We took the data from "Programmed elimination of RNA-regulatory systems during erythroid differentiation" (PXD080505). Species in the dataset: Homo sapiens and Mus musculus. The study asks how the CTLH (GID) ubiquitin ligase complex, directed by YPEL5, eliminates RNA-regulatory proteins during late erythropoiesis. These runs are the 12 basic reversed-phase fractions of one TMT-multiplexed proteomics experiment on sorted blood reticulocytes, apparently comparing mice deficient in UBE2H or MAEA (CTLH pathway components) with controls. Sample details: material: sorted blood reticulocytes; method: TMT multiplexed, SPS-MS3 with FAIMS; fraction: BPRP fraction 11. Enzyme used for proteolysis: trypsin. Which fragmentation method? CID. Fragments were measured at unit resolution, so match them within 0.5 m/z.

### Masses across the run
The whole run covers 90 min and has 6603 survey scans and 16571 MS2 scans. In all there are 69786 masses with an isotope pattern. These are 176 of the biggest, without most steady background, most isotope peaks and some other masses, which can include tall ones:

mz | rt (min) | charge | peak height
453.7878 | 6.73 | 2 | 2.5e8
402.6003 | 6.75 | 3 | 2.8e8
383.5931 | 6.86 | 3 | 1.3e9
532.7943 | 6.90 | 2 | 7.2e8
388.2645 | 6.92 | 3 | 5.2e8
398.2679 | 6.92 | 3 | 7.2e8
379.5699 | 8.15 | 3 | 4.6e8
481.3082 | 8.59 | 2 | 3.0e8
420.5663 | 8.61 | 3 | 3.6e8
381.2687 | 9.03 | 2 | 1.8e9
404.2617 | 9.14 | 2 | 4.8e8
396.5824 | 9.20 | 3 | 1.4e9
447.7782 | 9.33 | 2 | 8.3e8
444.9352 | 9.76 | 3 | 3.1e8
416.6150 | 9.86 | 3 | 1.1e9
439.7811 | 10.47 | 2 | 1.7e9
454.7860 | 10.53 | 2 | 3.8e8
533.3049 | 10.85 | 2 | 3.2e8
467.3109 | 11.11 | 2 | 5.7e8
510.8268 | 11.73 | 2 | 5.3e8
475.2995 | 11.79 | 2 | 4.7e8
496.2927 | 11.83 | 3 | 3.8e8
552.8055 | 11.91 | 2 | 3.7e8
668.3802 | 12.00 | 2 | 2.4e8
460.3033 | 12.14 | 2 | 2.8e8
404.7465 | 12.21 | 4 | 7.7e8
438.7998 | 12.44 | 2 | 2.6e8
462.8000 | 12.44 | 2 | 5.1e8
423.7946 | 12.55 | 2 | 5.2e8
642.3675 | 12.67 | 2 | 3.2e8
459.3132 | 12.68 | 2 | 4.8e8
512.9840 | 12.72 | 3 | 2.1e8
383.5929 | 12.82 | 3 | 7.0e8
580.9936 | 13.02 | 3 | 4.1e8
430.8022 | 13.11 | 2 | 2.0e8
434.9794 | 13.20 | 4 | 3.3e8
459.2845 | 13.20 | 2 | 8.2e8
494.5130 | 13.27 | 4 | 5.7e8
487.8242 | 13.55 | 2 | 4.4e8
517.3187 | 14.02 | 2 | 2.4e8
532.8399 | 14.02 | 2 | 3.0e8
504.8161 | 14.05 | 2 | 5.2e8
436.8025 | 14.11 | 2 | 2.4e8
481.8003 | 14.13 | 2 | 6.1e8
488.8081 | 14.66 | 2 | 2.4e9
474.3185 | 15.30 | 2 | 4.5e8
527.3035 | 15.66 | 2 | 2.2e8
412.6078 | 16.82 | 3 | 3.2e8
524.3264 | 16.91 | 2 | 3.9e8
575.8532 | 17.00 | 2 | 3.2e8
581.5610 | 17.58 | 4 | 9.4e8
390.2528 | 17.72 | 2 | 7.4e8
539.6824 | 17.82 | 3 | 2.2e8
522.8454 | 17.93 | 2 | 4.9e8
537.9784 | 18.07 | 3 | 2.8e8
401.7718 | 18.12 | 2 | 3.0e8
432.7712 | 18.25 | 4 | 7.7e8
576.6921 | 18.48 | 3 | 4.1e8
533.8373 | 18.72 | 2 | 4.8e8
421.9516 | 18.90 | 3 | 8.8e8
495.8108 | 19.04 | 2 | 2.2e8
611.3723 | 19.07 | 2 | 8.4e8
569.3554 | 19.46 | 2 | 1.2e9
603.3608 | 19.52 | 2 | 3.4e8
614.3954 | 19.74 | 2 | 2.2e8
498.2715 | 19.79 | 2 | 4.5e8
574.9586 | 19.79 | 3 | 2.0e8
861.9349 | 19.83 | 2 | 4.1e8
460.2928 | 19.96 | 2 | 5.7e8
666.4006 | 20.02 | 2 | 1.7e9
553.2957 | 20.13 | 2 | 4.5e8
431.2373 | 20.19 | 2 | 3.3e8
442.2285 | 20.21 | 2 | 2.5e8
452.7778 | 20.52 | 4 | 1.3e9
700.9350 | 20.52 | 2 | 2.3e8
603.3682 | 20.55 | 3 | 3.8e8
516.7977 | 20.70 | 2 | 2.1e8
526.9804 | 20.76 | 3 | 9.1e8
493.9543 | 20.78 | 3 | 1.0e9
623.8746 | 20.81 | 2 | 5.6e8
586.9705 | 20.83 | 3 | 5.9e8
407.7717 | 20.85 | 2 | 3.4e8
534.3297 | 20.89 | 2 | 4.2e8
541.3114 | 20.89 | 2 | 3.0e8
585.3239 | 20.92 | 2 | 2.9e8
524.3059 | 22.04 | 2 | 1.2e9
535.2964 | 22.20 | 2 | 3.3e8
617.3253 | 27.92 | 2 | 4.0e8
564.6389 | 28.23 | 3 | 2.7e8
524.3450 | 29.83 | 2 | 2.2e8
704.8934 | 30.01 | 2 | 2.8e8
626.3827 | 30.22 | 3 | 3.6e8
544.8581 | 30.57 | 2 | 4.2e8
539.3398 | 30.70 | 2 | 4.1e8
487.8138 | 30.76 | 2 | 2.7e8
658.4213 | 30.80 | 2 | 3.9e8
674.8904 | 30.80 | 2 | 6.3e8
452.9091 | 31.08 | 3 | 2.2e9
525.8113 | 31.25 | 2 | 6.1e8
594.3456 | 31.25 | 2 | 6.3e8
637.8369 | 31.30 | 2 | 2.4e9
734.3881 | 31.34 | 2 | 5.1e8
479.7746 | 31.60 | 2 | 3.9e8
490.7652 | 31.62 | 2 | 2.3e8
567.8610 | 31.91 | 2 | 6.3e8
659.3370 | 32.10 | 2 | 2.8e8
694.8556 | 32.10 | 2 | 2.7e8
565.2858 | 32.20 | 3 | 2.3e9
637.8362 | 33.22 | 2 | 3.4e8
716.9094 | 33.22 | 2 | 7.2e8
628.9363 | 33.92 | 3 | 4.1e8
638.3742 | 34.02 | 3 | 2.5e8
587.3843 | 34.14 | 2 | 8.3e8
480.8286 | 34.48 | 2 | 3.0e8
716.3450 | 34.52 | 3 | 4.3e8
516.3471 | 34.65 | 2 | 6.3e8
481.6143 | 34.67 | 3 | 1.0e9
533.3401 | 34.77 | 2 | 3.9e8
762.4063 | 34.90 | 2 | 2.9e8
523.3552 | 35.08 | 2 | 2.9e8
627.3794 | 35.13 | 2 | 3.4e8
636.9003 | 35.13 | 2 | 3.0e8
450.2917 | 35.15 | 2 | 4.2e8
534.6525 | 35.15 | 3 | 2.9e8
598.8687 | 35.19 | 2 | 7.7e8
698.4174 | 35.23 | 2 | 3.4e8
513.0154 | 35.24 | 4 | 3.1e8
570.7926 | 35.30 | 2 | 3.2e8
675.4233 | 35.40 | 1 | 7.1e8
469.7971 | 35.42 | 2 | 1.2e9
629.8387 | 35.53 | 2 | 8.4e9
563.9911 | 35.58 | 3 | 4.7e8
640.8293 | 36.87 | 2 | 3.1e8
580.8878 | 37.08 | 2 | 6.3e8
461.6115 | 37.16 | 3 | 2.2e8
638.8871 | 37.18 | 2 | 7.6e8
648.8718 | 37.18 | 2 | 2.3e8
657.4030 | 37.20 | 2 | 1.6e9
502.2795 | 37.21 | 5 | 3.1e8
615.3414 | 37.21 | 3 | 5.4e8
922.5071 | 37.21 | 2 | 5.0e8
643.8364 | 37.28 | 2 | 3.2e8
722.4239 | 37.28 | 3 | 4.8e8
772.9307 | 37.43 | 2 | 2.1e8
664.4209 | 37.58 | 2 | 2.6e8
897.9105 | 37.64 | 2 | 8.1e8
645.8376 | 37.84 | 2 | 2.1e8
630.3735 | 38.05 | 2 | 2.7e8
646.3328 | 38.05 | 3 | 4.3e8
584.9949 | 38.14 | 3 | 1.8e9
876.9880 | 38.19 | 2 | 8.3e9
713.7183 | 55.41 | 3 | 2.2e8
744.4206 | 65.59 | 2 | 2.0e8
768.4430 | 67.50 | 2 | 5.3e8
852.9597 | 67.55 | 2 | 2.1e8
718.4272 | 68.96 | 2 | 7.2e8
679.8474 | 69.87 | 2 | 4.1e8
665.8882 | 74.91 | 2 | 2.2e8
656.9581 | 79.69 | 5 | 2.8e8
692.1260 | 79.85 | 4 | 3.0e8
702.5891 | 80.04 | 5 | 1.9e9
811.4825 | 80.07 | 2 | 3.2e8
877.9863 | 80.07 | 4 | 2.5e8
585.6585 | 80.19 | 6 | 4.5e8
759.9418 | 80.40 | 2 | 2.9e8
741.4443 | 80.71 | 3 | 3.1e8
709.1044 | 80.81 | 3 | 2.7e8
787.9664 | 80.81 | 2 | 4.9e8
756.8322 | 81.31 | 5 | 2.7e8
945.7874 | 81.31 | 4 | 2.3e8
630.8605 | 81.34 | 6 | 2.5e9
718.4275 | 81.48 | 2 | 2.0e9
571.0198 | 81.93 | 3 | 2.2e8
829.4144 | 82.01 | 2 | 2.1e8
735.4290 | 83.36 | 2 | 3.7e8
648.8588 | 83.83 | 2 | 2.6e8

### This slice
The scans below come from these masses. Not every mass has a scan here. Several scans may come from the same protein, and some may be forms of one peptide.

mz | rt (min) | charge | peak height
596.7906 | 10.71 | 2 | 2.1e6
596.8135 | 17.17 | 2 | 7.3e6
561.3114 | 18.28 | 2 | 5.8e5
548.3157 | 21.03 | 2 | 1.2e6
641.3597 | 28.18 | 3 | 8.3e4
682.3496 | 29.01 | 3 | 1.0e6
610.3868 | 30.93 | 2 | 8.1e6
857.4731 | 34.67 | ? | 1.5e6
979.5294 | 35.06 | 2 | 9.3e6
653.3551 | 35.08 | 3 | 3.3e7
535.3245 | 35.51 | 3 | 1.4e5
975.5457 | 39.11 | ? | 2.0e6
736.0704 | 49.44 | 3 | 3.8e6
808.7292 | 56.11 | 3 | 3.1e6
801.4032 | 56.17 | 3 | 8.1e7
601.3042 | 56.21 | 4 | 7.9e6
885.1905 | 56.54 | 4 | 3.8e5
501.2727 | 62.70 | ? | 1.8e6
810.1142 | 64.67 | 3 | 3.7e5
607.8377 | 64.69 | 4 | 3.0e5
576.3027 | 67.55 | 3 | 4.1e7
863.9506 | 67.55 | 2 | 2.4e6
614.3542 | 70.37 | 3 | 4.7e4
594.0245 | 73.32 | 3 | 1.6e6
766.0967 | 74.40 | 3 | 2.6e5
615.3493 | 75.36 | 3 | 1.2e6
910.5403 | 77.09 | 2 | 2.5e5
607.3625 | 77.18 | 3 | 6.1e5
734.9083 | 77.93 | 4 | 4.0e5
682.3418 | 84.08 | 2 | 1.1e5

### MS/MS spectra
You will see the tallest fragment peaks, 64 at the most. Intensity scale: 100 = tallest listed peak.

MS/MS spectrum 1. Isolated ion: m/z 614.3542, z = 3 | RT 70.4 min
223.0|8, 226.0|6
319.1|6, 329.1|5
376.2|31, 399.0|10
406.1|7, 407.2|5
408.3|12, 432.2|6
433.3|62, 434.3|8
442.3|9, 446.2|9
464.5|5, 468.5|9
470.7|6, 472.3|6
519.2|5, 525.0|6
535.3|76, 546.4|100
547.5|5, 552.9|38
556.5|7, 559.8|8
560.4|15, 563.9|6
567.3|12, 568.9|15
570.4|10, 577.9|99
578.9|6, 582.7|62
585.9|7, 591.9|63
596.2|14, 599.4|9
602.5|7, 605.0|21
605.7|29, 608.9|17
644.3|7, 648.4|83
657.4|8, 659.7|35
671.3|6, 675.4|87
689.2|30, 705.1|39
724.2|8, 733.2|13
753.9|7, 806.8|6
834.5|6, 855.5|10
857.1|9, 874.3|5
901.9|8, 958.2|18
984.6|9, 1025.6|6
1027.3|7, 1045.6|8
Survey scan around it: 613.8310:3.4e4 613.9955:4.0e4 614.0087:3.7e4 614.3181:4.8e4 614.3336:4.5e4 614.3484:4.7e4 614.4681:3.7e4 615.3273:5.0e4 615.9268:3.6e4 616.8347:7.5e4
ID: (tmt)-SWWPATSHIIGK(tmt) (99%)
Peak labels: 376.2 y1, 399.0 y5²⁺, 433.3 y2, 434.3 y2+i, 442.3 y6²⁺, 470.7 b6-H2O²⁺, 546.4 y3, 547.5 y3+i, 582.7 b8-H2O²⁺, 591.9 b8²⁺, 648.4 b9²⁺, 659.7 y4, 671.3 b3-H2O, 689.2 b3, 705.1 b10²⁺, 984.6 y7, 1045.6 b7

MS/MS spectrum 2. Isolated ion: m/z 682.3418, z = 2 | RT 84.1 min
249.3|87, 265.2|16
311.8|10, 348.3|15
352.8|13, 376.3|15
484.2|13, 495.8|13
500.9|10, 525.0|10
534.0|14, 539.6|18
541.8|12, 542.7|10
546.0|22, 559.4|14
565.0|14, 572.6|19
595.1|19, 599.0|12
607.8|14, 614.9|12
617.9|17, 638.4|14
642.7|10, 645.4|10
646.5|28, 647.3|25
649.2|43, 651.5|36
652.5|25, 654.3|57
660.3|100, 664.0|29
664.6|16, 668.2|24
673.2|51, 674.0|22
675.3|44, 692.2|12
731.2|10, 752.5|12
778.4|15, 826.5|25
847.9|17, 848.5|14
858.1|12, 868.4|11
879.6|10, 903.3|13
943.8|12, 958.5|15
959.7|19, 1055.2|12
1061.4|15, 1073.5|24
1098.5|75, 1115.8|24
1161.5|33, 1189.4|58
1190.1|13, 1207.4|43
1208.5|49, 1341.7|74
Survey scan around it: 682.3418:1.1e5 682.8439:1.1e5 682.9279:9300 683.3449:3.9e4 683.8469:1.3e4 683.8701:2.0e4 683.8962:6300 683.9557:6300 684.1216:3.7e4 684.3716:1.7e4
ID: no confident match

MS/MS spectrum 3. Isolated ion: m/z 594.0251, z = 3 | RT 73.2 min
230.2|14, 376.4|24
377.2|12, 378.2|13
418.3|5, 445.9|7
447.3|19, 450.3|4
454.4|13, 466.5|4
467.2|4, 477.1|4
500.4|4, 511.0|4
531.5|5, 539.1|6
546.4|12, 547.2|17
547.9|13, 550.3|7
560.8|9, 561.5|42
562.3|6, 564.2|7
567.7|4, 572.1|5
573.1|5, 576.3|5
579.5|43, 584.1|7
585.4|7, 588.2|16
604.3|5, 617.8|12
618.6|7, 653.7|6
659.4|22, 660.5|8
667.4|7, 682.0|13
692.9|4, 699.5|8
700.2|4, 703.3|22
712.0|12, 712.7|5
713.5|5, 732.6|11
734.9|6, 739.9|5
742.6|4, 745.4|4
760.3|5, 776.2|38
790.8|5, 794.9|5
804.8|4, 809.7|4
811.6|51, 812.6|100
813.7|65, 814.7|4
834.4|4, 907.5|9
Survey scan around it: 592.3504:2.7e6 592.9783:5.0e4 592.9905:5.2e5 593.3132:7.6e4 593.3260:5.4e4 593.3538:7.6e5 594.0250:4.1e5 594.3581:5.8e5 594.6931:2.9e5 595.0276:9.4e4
ID: (tmt)-STLQTLPEIVAK(tmt) with a sodium ion in place of a proton (+21.982 Da); the site is not settled (90%)
Peak labels: 376.4 y1, 418.3 b2, 447.3 y2, 454.4 y6²⁺, 511.0 y7²⁺, 546.4 y3, 561.5 y8²⁺ or b8²⁺, 588.2 prec-H2O³⁺, 617.8 b9²⁺, 659.4 b4 or y4, 667.4 b10²⁺, 682.0 y10²⁺, 703.3 b11²⁺, 732.6 y11²⁺, 760.3 b5, 907.5 y6

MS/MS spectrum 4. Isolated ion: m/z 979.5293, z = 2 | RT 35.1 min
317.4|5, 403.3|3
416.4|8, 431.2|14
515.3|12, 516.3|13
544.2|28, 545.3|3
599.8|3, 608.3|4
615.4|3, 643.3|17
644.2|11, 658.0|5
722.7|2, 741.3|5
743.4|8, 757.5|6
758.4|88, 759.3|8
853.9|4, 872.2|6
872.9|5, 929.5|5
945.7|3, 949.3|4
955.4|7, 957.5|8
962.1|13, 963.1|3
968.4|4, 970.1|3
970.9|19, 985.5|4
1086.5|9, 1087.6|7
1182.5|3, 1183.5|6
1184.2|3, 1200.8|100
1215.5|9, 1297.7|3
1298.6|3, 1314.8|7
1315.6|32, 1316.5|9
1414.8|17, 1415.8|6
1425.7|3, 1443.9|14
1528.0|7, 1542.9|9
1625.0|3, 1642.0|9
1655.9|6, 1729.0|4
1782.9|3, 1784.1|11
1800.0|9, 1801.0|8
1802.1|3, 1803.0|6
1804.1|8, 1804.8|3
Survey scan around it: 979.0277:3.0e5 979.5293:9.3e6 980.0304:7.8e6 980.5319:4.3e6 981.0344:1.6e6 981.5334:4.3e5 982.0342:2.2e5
ID: (tmt)-SNLVDNTNQVEVLQR (99%)
Peak labels: 317.4 b1, 403.3 a2, 416.4 y3, 431.2 b2, 515.3 y4, 516.3 a3, 544.2 b3, 545.3 b3+i, 615.4 a4, 643.3 b4, 741.3 b5-NH3, 743.4 y6, 758.4 b5, 759.3 b5+i, 955.4 b7-H2O, 968.4 y8-NH3, 985.5 y8, 1086.5 y9, 1182.5 y10-H2O, 1183.5 y10-NH3, 1200.8 y10, 1215.5 b9, 1314.8 b10, 1315.6 y11, 1316.5 y11+i, 1414.8 y12, 1425.7 b11-H2O, 1443.9 b11, 1528.0 y13, 1542.9 b12, 1642.0 y14, 1655.9 b13, 1784.1 b14

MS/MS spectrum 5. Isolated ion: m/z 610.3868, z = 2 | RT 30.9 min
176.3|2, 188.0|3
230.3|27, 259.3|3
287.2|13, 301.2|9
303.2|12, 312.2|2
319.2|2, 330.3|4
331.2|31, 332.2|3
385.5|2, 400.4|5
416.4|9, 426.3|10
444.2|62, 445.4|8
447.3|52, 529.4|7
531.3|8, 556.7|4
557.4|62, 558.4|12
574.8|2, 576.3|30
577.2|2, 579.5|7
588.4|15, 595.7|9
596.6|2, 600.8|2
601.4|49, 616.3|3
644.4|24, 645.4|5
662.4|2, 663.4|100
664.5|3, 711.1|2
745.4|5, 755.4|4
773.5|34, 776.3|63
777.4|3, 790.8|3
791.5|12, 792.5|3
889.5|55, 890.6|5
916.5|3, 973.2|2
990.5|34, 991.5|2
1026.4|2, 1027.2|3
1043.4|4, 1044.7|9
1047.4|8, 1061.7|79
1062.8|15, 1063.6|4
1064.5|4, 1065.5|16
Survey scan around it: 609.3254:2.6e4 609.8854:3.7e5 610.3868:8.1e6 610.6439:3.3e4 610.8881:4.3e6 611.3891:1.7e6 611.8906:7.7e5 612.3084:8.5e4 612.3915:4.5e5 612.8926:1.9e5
ID: (tmt)-TLLSEAK(tmt) (98%)
Peak labels: 303.2 a1, 331.2 b1, 416.4 a2, 426.3 b2-H2O, 444.2 b2, 447.3 y2, 529.4 a3, 557.4 b3, 576.3 y3, 577.2 y3+i, 601.4 prec-H2O²⁺, 644.4 b4, 663.4 y4, 664.5 y4+i, 755.4 b5-H2O, 773.5 b5, 776.3 y5, 777.4 y5+i, 889.5 y6, 890.6 y6+i

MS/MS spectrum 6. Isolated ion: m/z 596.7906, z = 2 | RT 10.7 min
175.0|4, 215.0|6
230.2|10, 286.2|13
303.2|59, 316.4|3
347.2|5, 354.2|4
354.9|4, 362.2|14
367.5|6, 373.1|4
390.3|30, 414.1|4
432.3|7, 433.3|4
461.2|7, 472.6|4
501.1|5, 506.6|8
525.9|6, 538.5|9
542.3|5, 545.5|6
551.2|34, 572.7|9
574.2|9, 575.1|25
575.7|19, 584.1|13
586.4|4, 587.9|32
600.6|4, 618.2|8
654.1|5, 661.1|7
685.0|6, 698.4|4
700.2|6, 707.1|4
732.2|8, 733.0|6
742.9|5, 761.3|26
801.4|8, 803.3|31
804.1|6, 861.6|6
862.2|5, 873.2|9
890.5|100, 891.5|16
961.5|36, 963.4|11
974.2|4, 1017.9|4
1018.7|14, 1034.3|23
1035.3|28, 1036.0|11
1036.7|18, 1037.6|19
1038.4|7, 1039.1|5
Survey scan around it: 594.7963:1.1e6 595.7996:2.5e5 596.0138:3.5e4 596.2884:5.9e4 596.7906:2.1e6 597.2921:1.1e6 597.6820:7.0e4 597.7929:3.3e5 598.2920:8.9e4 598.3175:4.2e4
ID: (tmt)-C(cam)ANWEAGR (99%)
Peak labels: 175.0 y1, 286.2 y3-NH3, 303.2 y3, 362.2 a1, 390.3 b1, 432.3 y4, 461.2 b2, 575.1 b3, 587.9 prec-H2O²⁺, 618.2 y5, 761.3 b4, 803.3 y7, 890.5 b5, 891.5 b5+i, 961.5 b6, 1018.7 b7

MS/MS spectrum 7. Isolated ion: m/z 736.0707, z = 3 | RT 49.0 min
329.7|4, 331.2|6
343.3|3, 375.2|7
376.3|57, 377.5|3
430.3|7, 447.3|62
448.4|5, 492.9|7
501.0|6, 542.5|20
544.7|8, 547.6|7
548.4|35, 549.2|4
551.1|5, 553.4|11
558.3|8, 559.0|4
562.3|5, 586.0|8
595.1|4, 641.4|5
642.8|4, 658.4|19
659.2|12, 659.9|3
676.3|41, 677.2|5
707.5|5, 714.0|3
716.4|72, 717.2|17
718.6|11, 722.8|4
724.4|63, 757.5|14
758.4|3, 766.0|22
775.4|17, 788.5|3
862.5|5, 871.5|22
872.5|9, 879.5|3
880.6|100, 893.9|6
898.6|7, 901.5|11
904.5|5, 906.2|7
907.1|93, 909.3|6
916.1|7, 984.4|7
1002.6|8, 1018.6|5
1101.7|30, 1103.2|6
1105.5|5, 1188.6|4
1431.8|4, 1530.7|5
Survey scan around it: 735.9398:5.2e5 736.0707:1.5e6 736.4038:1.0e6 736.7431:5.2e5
ID: (tmt)-DIQDSLTVSNEVQTAK(tmt) (99%)
Peak labels: 376.3 y1, 377.5 y1+i, 447.3 y2, 448.4 y2+i, 542.5 b8-H2O²⁺, 544.7 y8-NH3²⁺ or y8-H2O²⁺, 548.4 y3, 549.2 y3+i, 553.4 y8²⁺, 558.3 a3, 642.8 b10-H2O²⁺, 658.4 y4-H2O, 676.3 y4, 677.2 y4+i, 707.5 b11-H2O²⁺, 716.4 b11²⁺, 766.0 b12²⁺, 775.4 y5, 788.5 b5, 871.5 b14-H2O²⁺, 880.6 b14²⁺, 901.5 b6, 904.5 y6, 907.1 b15-H2O²⁺, 916.1 b15²⁺, 984.4 b7-H2O, 1002.6 b7, 1018.6 y7, 1101.7 b8, 1105.5 y8, 1188.6 b9, 1431.8 b11, 1530.7 b12

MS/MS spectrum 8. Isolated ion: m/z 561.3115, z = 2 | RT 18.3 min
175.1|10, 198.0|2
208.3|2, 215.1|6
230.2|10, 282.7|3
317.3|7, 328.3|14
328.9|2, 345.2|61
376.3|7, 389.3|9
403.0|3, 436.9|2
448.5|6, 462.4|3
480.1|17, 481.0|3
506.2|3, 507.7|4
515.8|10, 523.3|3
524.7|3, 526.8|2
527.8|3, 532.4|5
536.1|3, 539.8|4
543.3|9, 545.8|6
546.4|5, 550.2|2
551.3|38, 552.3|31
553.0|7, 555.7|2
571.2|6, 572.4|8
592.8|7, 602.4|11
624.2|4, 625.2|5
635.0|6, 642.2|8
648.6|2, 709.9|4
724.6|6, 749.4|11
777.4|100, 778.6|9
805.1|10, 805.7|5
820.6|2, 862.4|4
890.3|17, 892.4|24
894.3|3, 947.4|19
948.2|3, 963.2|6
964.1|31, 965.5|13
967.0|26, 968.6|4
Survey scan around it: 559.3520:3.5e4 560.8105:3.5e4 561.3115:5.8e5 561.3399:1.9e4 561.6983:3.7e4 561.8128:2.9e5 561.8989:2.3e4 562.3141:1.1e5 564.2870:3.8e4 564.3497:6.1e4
ID: (tmt)-SYAPELGR (90%)
Peak labels: 175.1 y1, 215.1 y2-NH3, 317.3 b1, 345.2 y3, 480.1 b2, 481.0 b2+i, 523.3 a3, 551.3 b3, 571.2 y5, 642.2 y6, 749.4 a5, 777.4 b5, 862.4 a6, 890.3 b6, 947.4 b7

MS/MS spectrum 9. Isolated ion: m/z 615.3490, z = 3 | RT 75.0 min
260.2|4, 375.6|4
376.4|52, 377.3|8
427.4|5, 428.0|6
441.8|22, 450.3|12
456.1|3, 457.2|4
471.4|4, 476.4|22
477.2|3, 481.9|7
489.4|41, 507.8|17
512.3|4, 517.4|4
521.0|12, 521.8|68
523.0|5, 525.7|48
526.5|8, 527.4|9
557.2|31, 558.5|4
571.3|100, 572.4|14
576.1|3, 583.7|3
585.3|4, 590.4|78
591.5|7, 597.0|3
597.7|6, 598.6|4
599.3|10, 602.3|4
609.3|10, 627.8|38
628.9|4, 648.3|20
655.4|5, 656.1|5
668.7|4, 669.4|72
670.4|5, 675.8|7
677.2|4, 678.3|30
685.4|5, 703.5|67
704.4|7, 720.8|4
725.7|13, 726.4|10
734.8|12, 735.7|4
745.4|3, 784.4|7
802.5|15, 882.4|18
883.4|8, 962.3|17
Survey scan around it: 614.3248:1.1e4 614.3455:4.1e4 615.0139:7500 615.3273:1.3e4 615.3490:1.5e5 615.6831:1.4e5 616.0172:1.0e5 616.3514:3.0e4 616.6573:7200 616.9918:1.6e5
ID: (tmt)-WTMPHC(cam)VLTLK(tmt) (99%)
Peak labels: 376.4 y1, 377.3 y1+i, 441.8 b5²⁺, 481.9 y6²⁺, 489.4 y2, 517.4 b2, 521.8 b6²⁺, 571.3 b7²⁺, 590.4 y3, 591.5 y3+i, 599.3 y8²⁺, 609.3 prec-H2O³⁺, 627.8 b8²⁺, 648.3 b3, 669.4 b9-H2O²⁺, 678.3 b9²⁺, 685.4 y4-H2O, 703.5 y4, 704.4 y4+i, 726.4 b10-H2O²⁺ or b10-NH3²⁺, 734.8 b10²⁺, 745.4 b4, 802.5 y5, 882.4 b5, 883.4 b5+i

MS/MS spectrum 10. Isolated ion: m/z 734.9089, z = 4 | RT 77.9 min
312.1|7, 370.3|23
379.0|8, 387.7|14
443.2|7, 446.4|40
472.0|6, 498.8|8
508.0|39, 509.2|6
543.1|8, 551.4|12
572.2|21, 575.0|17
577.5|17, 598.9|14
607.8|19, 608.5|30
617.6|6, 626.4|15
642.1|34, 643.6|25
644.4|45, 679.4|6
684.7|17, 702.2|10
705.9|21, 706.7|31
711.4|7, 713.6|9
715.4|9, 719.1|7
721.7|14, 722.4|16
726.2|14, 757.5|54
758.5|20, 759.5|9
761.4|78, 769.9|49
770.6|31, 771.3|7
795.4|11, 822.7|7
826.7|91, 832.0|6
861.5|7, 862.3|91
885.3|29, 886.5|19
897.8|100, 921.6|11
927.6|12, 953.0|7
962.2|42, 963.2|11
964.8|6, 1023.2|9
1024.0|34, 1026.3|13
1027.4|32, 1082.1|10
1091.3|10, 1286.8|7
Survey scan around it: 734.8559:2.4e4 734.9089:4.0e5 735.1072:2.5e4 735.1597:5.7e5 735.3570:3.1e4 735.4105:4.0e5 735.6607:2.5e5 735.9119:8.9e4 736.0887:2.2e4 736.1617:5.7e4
ID: (tmt)-LEATLQEEAAIQQEHLEELK(tmt)R (99%)
Peak labels: 387.7 y4²⁺, 543.1 b3, 551.4 y11³⁺, 575.0 y12³⁺, 577.5 y7²⁺, 626.4 b4-H2O, 642.1 y8²⁺ or y14³⁺, 643.6 b10²⁺, 644.4 b4, 705.9 y9²⁺, 757.5 b5, 758.5 b5+i, 769.9 y10²⁺, 822.7 y19³⁺, 826.7 y11²⁺, 862.3 y12²⁺, 897.8 y13²⁺, 921.6 b20³⁺, 962.2 y14²⁺

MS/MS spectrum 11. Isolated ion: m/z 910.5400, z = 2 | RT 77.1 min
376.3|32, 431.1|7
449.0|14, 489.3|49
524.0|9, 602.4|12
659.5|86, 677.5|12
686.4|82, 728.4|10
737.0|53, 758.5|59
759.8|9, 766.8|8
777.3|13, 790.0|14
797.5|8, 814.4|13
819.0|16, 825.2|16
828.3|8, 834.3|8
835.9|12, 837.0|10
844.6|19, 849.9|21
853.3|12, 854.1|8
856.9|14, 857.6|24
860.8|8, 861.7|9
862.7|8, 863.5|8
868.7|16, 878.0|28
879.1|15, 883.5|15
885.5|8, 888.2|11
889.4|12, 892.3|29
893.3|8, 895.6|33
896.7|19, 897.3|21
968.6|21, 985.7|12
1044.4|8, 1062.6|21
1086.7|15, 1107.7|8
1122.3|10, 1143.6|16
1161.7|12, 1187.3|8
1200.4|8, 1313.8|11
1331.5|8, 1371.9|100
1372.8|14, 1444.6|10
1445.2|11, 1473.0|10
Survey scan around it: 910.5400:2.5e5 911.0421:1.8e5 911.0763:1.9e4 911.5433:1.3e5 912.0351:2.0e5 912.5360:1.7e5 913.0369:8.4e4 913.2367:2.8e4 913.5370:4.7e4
ID: FTVTPSTTQVVGILK(tmt) (99%)
Peak labels: 376.3 y1, 431.1 b4-H2O, 489.3 y2, 602.4 y3, 659.5 y4, 686.4 y11²⁺, 737.0 y12²⁺, 758.5 y5, 857.6 y6, 968.6 y7-NH3, 985.7 y7, 1062.6 b10, 1086.7 y8, 1143.6 b11-H2O, 1161.7 b11, 1313.8 b13-H2O, 1371.9 y11, 1372.8 y11+i, 1473.0 y12

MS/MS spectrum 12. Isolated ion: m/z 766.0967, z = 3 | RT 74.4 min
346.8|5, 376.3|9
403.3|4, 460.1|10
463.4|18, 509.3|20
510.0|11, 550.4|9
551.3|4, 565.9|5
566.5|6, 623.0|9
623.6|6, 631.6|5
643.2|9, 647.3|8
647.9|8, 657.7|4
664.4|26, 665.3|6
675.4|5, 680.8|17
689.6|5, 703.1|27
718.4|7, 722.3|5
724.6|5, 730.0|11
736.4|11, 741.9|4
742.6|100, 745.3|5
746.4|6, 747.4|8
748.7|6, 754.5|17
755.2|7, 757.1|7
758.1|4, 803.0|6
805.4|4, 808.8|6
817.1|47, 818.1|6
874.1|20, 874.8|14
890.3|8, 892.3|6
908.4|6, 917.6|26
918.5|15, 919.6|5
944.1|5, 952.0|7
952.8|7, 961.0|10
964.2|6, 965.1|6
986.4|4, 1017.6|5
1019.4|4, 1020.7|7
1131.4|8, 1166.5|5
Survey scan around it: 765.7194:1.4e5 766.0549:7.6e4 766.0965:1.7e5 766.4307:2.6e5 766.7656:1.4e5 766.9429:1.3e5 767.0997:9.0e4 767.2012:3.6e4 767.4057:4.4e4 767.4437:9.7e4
ID: (tmt)-HLPDILVINC(cam)EVNSSK(tmt) (99%)
Peak labels: 346.8 b4²⁺, 376.3 y1, 460.1 b6²⁺, 463.4 y2, 509.3 b7²⁺, 550.4 y3, 551.3 y3+i, 565.9 b8²⁺, 623.0 b9²⁺, 664.4 y4, 665.3 y4+i, 703.1 b10²⁺, 803.0 y12²⁺, 805.4 b5, 817.1 b12²⁺, 874.1 b13²⁺, 917.6 b14²⁺, 961.0 b15²⁺, 1017.6 b7, 1166.5 y8

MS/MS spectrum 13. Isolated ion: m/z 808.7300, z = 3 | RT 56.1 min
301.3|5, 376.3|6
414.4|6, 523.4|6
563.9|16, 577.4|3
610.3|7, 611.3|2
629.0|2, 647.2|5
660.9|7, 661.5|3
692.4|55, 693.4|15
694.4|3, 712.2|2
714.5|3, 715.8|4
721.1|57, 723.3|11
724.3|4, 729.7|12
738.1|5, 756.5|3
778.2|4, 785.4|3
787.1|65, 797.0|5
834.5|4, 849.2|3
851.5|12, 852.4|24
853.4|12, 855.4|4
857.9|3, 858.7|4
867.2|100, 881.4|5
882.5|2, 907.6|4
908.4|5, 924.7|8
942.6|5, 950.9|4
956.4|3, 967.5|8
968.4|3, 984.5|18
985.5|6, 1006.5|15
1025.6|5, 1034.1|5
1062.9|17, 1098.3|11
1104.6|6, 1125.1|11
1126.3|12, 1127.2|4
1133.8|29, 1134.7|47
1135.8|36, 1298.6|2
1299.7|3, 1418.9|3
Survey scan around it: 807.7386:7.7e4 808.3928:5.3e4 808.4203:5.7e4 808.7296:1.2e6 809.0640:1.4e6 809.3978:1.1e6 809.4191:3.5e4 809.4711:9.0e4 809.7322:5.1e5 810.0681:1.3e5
ID: unassigned

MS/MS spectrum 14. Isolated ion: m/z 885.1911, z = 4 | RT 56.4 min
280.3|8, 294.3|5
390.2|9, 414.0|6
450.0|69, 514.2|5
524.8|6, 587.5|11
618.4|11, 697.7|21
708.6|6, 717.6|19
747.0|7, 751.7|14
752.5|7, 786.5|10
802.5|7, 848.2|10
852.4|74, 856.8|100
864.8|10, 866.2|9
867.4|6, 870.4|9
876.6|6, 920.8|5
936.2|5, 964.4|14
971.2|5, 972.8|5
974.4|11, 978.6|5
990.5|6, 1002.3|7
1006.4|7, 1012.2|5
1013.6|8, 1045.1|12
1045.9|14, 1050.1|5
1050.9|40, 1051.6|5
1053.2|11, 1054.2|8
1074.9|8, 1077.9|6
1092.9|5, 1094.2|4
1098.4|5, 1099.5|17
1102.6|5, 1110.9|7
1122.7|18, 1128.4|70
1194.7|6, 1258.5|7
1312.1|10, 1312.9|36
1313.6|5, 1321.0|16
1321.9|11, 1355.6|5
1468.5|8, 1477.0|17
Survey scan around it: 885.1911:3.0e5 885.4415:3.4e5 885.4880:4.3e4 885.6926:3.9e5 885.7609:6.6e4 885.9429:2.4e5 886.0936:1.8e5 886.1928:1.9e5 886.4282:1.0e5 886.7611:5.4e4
ID: no peptide assigned

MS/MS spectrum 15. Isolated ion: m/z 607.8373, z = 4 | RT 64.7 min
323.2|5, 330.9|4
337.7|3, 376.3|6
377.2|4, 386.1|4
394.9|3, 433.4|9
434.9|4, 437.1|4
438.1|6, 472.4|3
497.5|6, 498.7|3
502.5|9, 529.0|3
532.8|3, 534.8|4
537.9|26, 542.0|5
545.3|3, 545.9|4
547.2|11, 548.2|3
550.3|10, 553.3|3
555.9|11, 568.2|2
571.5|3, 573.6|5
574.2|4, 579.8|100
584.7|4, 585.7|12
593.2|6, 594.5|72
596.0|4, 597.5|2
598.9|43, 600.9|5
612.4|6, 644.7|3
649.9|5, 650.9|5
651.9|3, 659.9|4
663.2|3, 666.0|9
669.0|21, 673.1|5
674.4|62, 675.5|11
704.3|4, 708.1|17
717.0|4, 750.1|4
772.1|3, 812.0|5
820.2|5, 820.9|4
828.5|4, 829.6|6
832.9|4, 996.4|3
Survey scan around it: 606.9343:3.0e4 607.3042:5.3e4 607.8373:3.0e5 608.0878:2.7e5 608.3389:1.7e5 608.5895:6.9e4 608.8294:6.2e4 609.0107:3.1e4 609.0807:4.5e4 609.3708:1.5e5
ID: (tmt)-MLAEPPQNLIAQSQSGTGK(tmt) (99%)
Peak labels: 376.3 y1, 433.4 y2, 537.9 y9-H2O²⁺, 545.3 b3, 547.2 y9²⁺, 555.9 b8²⁺, 594.5 y10-H2O²⁺, 669.0 b10²⁺, 674.4 b4, 675.5 b4+i, 708.1 y12-H2O²⁺

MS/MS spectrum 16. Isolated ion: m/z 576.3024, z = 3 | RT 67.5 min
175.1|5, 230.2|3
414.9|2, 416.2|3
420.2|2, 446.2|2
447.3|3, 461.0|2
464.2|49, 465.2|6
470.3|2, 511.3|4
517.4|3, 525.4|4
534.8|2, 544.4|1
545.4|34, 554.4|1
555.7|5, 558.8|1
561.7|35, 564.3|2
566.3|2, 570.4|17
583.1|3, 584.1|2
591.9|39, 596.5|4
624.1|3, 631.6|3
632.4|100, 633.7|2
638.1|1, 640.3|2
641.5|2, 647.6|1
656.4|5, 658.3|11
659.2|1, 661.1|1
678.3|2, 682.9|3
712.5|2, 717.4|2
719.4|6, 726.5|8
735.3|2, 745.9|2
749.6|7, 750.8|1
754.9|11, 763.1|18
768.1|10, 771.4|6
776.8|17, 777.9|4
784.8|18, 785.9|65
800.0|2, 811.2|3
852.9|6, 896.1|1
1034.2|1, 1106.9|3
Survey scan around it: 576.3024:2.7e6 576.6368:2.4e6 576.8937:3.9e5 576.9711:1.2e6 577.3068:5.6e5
ID: (tmt)-WELLQQVDTSTR with a sodium ion in place of a proton (+21.982 Da) (unlocalised) (90%)
Peak labels: 175.1 y1, 416.2 b1, 446.2 y4-H2O, 447.3 y4-NH3, 464.2 y4, 465.2 y4+i, 517.4 a2, 545.4 b2, 570.4 prec-H2O³⁺, 591.9 y10²⁺, 632.4 b8²⁺, 656.4 y11²⁺, 658.3 b3, 659.2 b3+i, 682.9 b9²⁺, 726.5 b10²⁺, 768.1 b11-H2O²⁺, 771.4 b4, 776.8 b11²⁺

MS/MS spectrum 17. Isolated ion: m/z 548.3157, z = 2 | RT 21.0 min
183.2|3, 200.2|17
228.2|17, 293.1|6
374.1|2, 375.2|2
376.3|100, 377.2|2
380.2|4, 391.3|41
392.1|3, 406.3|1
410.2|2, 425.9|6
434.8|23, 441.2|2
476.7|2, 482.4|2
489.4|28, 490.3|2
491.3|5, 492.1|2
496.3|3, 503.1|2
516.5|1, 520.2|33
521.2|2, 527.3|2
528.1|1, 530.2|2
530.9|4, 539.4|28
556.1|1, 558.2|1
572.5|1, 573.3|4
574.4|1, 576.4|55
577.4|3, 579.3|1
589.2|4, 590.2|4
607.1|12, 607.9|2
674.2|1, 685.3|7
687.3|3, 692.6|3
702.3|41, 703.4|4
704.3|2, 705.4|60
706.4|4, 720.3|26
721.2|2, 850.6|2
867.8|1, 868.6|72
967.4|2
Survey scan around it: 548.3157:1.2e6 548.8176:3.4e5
ID: NLYESIK(tmt) (99%)
Peak labels: 200.2 a2, 228.2 b2, 376.3 y1, 377.2 y1+i, 391.3 b3, 392.1 b3+i, 434.8 y5²⁺, 489.4 y2, 490.3 y2+i, 491.3 y6²⁺, 503.1 b4-NH3, 520.2 b4, 521.2 b4+i, 539.4 prec-H2O²⁺, 576.4 y3, 577.4 y3+i, 589.2 b5-H2O, 607.1 b5, 702.3 b6-H2O, 705.4 y4, 706.4 y4+i, 720.3 b6, 721.2 b6+i, 868.6 y5

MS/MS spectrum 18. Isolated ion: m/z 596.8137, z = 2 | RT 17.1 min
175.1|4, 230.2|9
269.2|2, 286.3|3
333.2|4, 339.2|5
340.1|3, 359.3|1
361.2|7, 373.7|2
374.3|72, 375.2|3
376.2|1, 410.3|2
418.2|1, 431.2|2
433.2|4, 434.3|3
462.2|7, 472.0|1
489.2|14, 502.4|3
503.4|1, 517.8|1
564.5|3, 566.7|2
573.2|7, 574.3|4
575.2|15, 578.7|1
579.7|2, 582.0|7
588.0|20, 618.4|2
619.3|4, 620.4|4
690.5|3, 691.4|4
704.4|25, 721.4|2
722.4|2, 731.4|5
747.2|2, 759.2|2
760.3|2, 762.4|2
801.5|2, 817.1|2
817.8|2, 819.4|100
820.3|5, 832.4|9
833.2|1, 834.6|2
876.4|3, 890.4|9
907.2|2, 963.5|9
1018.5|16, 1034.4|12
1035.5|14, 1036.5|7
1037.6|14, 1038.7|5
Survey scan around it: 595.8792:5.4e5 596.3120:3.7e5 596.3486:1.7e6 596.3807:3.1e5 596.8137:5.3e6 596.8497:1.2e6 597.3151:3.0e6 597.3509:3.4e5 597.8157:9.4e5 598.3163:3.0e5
ID: (tmt)-MTLEDAQR (99%)
Peak labels: 175.1 y1, 333.2 a1, 361.2 b1, 374.3 y3, 375.2 y3+i, 462.2 b2, 489.2 y4, 575.2 b3, 588.0 prec-H2O²⁺, 618.4 y5, 704.4 b4, 731.4 y6, 819.4 b5, 820.3 b5+i, 832.4 y7, 833.2 y7+i, 890.4 b6, 1018.5 b7

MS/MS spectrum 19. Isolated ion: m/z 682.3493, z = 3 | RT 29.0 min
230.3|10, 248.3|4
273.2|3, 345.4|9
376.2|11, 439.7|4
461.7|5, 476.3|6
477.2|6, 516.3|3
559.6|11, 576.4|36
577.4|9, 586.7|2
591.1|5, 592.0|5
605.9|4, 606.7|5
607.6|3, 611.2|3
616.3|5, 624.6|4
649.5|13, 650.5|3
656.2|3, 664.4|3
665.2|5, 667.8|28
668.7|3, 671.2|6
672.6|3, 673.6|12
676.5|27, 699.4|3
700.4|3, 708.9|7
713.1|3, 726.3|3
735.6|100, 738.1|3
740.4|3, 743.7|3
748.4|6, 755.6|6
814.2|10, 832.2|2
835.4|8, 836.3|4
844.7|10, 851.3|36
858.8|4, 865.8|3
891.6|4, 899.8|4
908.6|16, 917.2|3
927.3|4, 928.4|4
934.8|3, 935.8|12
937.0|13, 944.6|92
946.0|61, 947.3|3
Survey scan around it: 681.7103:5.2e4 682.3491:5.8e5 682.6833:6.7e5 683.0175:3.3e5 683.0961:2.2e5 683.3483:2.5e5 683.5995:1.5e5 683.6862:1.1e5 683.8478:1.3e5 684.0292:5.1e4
ID: (tmt)-DGNLANNPYSGDVTK(tmt) with a sodium ion in place of a proton (+21.982 Da); the site is not settled (90%)
Peak labels: 345.4 b1, 376.2 y1, 516.3 b3, 559.6 y8²⁺, 576.4 y3, 577.4 y3+i, 616.3 y9²⁺, 673.6 y10²⁺, 676.5 prec-H2O³⁺, 708.9 y11²⁺, 735.6 b12²⁺, 814.2 b6 or y13-NH3²⁺, 851.3 y14²⁺, 928.4 b7

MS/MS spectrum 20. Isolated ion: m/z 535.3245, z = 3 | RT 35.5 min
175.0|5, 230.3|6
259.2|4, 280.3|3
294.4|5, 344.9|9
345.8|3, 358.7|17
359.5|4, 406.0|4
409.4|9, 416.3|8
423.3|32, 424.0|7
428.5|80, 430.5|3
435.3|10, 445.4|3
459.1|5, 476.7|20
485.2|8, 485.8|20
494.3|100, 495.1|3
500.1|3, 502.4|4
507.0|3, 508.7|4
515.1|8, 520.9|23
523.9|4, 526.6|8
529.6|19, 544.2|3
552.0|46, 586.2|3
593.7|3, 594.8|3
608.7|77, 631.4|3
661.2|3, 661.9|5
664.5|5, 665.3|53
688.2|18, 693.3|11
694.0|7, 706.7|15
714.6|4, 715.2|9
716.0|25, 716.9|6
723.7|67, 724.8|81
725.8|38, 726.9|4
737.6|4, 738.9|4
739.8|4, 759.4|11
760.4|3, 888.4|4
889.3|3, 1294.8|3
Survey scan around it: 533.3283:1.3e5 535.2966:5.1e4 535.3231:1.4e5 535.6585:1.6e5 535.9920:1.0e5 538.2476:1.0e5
ID: (tmt)-K(tmt)EEAWLLTR (99%)
Peak labels: 175.0 y1, 344.9 y5²⁺, 358.7 b2²⁺, 423.3 b3²⁺, 485.2 y4-NH3, 502.4 y4, 529.6 prec-H2O³⁺, 552.0 b5²⁺, 608.7 b6²⁺, 665.3 b7²⁺, 688.2 y5, 706.7 b8-H2O²⁺ or b8-NH3²⁺, 715.2 b8²⁺, 759.4 y6, 760.4 y6+i, 888.4 y7

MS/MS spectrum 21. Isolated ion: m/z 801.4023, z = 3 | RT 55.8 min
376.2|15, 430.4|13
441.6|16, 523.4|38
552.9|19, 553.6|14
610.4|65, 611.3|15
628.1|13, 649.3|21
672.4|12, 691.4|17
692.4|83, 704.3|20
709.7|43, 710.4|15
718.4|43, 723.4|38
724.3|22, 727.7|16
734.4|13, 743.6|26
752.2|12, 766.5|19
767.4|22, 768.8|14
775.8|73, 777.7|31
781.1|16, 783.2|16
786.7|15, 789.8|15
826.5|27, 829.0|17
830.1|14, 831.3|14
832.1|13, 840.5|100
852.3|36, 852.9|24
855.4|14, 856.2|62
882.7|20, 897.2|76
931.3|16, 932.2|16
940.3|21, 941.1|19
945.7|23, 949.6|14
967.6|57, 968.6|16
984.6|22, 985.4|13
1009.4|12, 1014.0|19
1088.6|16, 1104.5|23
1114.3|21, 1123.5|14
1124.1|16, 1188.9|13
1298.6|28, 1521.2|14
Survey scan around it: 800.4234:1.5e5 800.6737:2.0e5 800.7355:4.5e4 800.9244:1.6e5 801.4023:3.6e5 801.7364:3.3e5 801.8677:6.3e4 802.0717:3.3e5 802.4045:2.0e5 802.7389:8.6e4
ID: (tmt)-ALYDYEGQEHDELSFK(tmt) (99%)
Peak labels: 376.2 y1, 523.4 y2, 552.9 y7²⁺, 610.4 y3, 611.3 y3+i, 692.4 b4, 709.7 y10²⁺, 718.4 b10²⁺, 723.4 y4, 724.3 y4+i, 775.8 b11²⁺, 840.5 b12²⁺, 852.3 y5, 855.4 b5, 856.2 y12²⁺, 897.2 b13²⁺, 940.3 b14²⁺, 967.6 y6, 968.6 y6+i, 984.6 b6, 985.4 b6+i, 1014.0 b15²⁺, 1104.5 y7, 1298.6 b9

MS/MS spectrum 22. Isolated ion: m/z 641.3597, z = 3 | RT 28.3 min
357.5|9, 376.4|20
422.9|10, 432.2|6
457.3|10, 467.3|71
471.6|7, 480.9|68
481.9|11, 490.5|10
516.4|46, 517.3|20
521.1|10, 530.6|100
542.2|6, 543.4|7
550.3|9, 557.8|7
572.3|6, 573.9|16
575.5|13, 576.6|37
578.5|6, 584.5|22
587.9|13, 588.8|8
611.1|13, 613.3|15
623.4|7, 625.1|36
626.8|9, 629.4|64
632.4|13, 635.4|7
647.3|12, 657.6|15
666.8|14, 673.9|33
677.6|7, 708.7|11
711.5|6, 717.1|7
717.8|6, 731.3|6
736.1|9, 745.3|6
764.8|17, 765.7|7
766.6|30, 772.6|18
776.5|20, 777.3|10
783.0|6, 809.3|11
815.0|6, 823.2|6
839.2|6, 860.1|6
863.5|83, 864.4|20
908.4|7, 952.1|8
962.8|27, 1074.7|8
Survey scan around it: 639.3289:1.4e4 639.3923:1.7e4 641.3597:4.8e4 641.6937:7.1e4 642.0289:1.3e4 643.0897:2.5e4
ID: (tmt)-WNVHGHVSEASIK(tmt) (99%)
Peak labels: 376.4 y1, 471.6 y2-H2O, 480.9 b6²⁺, 516.4 b12³⁺, 530.6 b7²⁺ or b2, 573.9 b8²⁺, 576.6 y3, 629.4 b3, 673.9 b10²⁺, 708.7 b11-H2O²⁺, 717.8 b11²⁺, 766.6 b4, 776.5 y5, 863.5 y6, 864.4 y6+i, 962.8 y7

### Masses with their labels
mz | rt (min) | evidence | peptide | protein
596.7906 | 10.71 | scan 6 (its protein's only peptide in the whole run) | (tmt)-C(cam)ANWEAGR | Mtmr3 (rests on one peptide)
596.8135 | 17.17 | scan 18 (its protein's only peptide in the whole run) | (tmt)-MTLEDAQR | Afmid (rests on one peptide)
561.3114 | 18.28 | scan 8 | (tmt)-SYAPELGR | -
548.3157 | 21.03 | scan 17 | NLYESIK(tmt) | Cyth1 (or a close relative)
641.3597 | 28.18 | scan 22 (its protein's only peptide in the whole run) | (tmt)-WNVHGHVSEASIK(tmt) | Tubgcp6 (rests on one peptide)
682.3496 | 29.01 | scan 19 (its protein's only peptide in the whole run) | (tmt)-DGNLANNPYSGDVTK(tmt) plus a sodium ion in place of a proton (+21.982 Da), site not determined | Ubap2 (rests on one peptide)
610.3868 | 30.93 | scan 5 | (tmt)-TLLSEAK(tmt) | Cep131
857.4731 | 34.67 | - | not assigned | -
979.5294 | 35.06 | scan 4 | (tmt)-SNLVDNTNQVEVLQR | Ddx19a (or a close relative)
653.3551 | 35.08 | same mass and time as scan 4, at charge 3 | (tmt)-SNLVDNTNQVEVLQR | Ddx19a (or a close relative)
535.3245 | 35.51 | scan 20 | (tmt)-K(tmt)EEAWLLTR | Cep131
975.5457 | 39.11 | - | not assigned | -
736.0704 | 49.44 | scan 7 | (tmt)-DIQDSLTVSNEVQTAK(tmt) | Capza2
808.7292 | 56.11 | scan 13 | not assigned | -
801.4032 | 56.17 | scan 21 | (tmt)-ALYDYEGQEHDELSFK(tmt) | Pacsin2
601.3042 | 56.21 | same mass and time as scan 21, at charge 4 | (tmt)-ALYDYEGQEHDELSFK(tmt) | Pacsin2
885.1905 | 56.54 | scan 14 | not assigned | -
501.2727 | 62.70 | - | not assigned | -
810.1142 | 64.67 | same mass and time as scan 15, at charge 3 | (tmt)-MLAEPPQNLIAQSQSGTGK(tmt) | Ddx19a (or a close relative)
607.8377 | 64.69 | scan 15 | (tmt)-MLAEPPQNLIAQSQSGTGK(tmt) | Ddx19a (or a close relative)
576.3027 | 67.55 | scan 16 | (tmt)-WELLQQVDTSTR plus a sodium ion in place of a proton (+21.982 Da), site not determined | KRT1 of Homo sapiens (or a close relative), a contaminant
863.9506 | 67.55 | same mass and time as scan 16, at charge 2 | (tmt)-WELLQQVDTSTR plus a sodium ion in place of a proton (+21.982 Da), site not determined | KRT1 of Homo sapiens (or a close relative), a contaminant
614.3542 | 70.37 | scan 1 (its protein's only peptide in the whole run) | (tmt)-SWWPATSHIIGK(tmt) | Mars2 (rests on one peptide)
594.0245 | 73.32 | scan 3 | (tmt)-STLQTLPEIVAK(tmt) with a sodium ion in place of a proton (+21.982 Da) (unlocalised) | Letm1
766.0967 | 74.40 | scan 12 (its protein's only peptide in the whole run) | (tmt)-HLPDILVINC(cam)EVNSSK(tmt) | Pan2 (rests on one peptide)
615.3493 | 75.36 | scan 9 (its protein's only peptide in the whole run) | (tmt)-WTMPHC(cam)VLTLK(tmt) | Lpcat3 (rests on one peptide)
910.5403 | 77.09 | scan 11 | FTVTPSTTQVVGILK(tmt) | Capza2
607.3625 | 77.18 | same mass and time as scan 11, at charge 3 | FTVTPSTTQVVGILK(tmt) | Capza2
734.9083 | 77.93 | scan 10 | (tmt)-LEATLQEEAAIQQEHLEELK(tmt)R | Letm1
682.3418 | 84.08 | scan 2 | not assigned | -

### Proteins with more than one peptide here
- Scans 3 and 10: 2 peptides of Mitochondrial proton/calcium exchanger protein (Letm1, Q9Z2I0). These scans cover residues 434-445 and 465-485 of its 738 residues.
- Scans 4 and 15: 2 peptides of ATP-dependent RNA helicase DDX19A (Ddx19a, Q61655). These scans cover residues 67-81 and 125-143 of its 478 residues. Each could also come from a close relative.
- Scans 5 and 20: 2 peptides of Centrosomal protein of 131 kDa (Cep131, Q62036). These scans cover residues 504-510 and 853-861 of its 1060 residues.
- Scans 7 and 11: 2 peptides of F-actin-capping protein subunit alpha-2 (Capza2, P47754). These scans cover residues 179-193 and 211-226 of its 286 residues.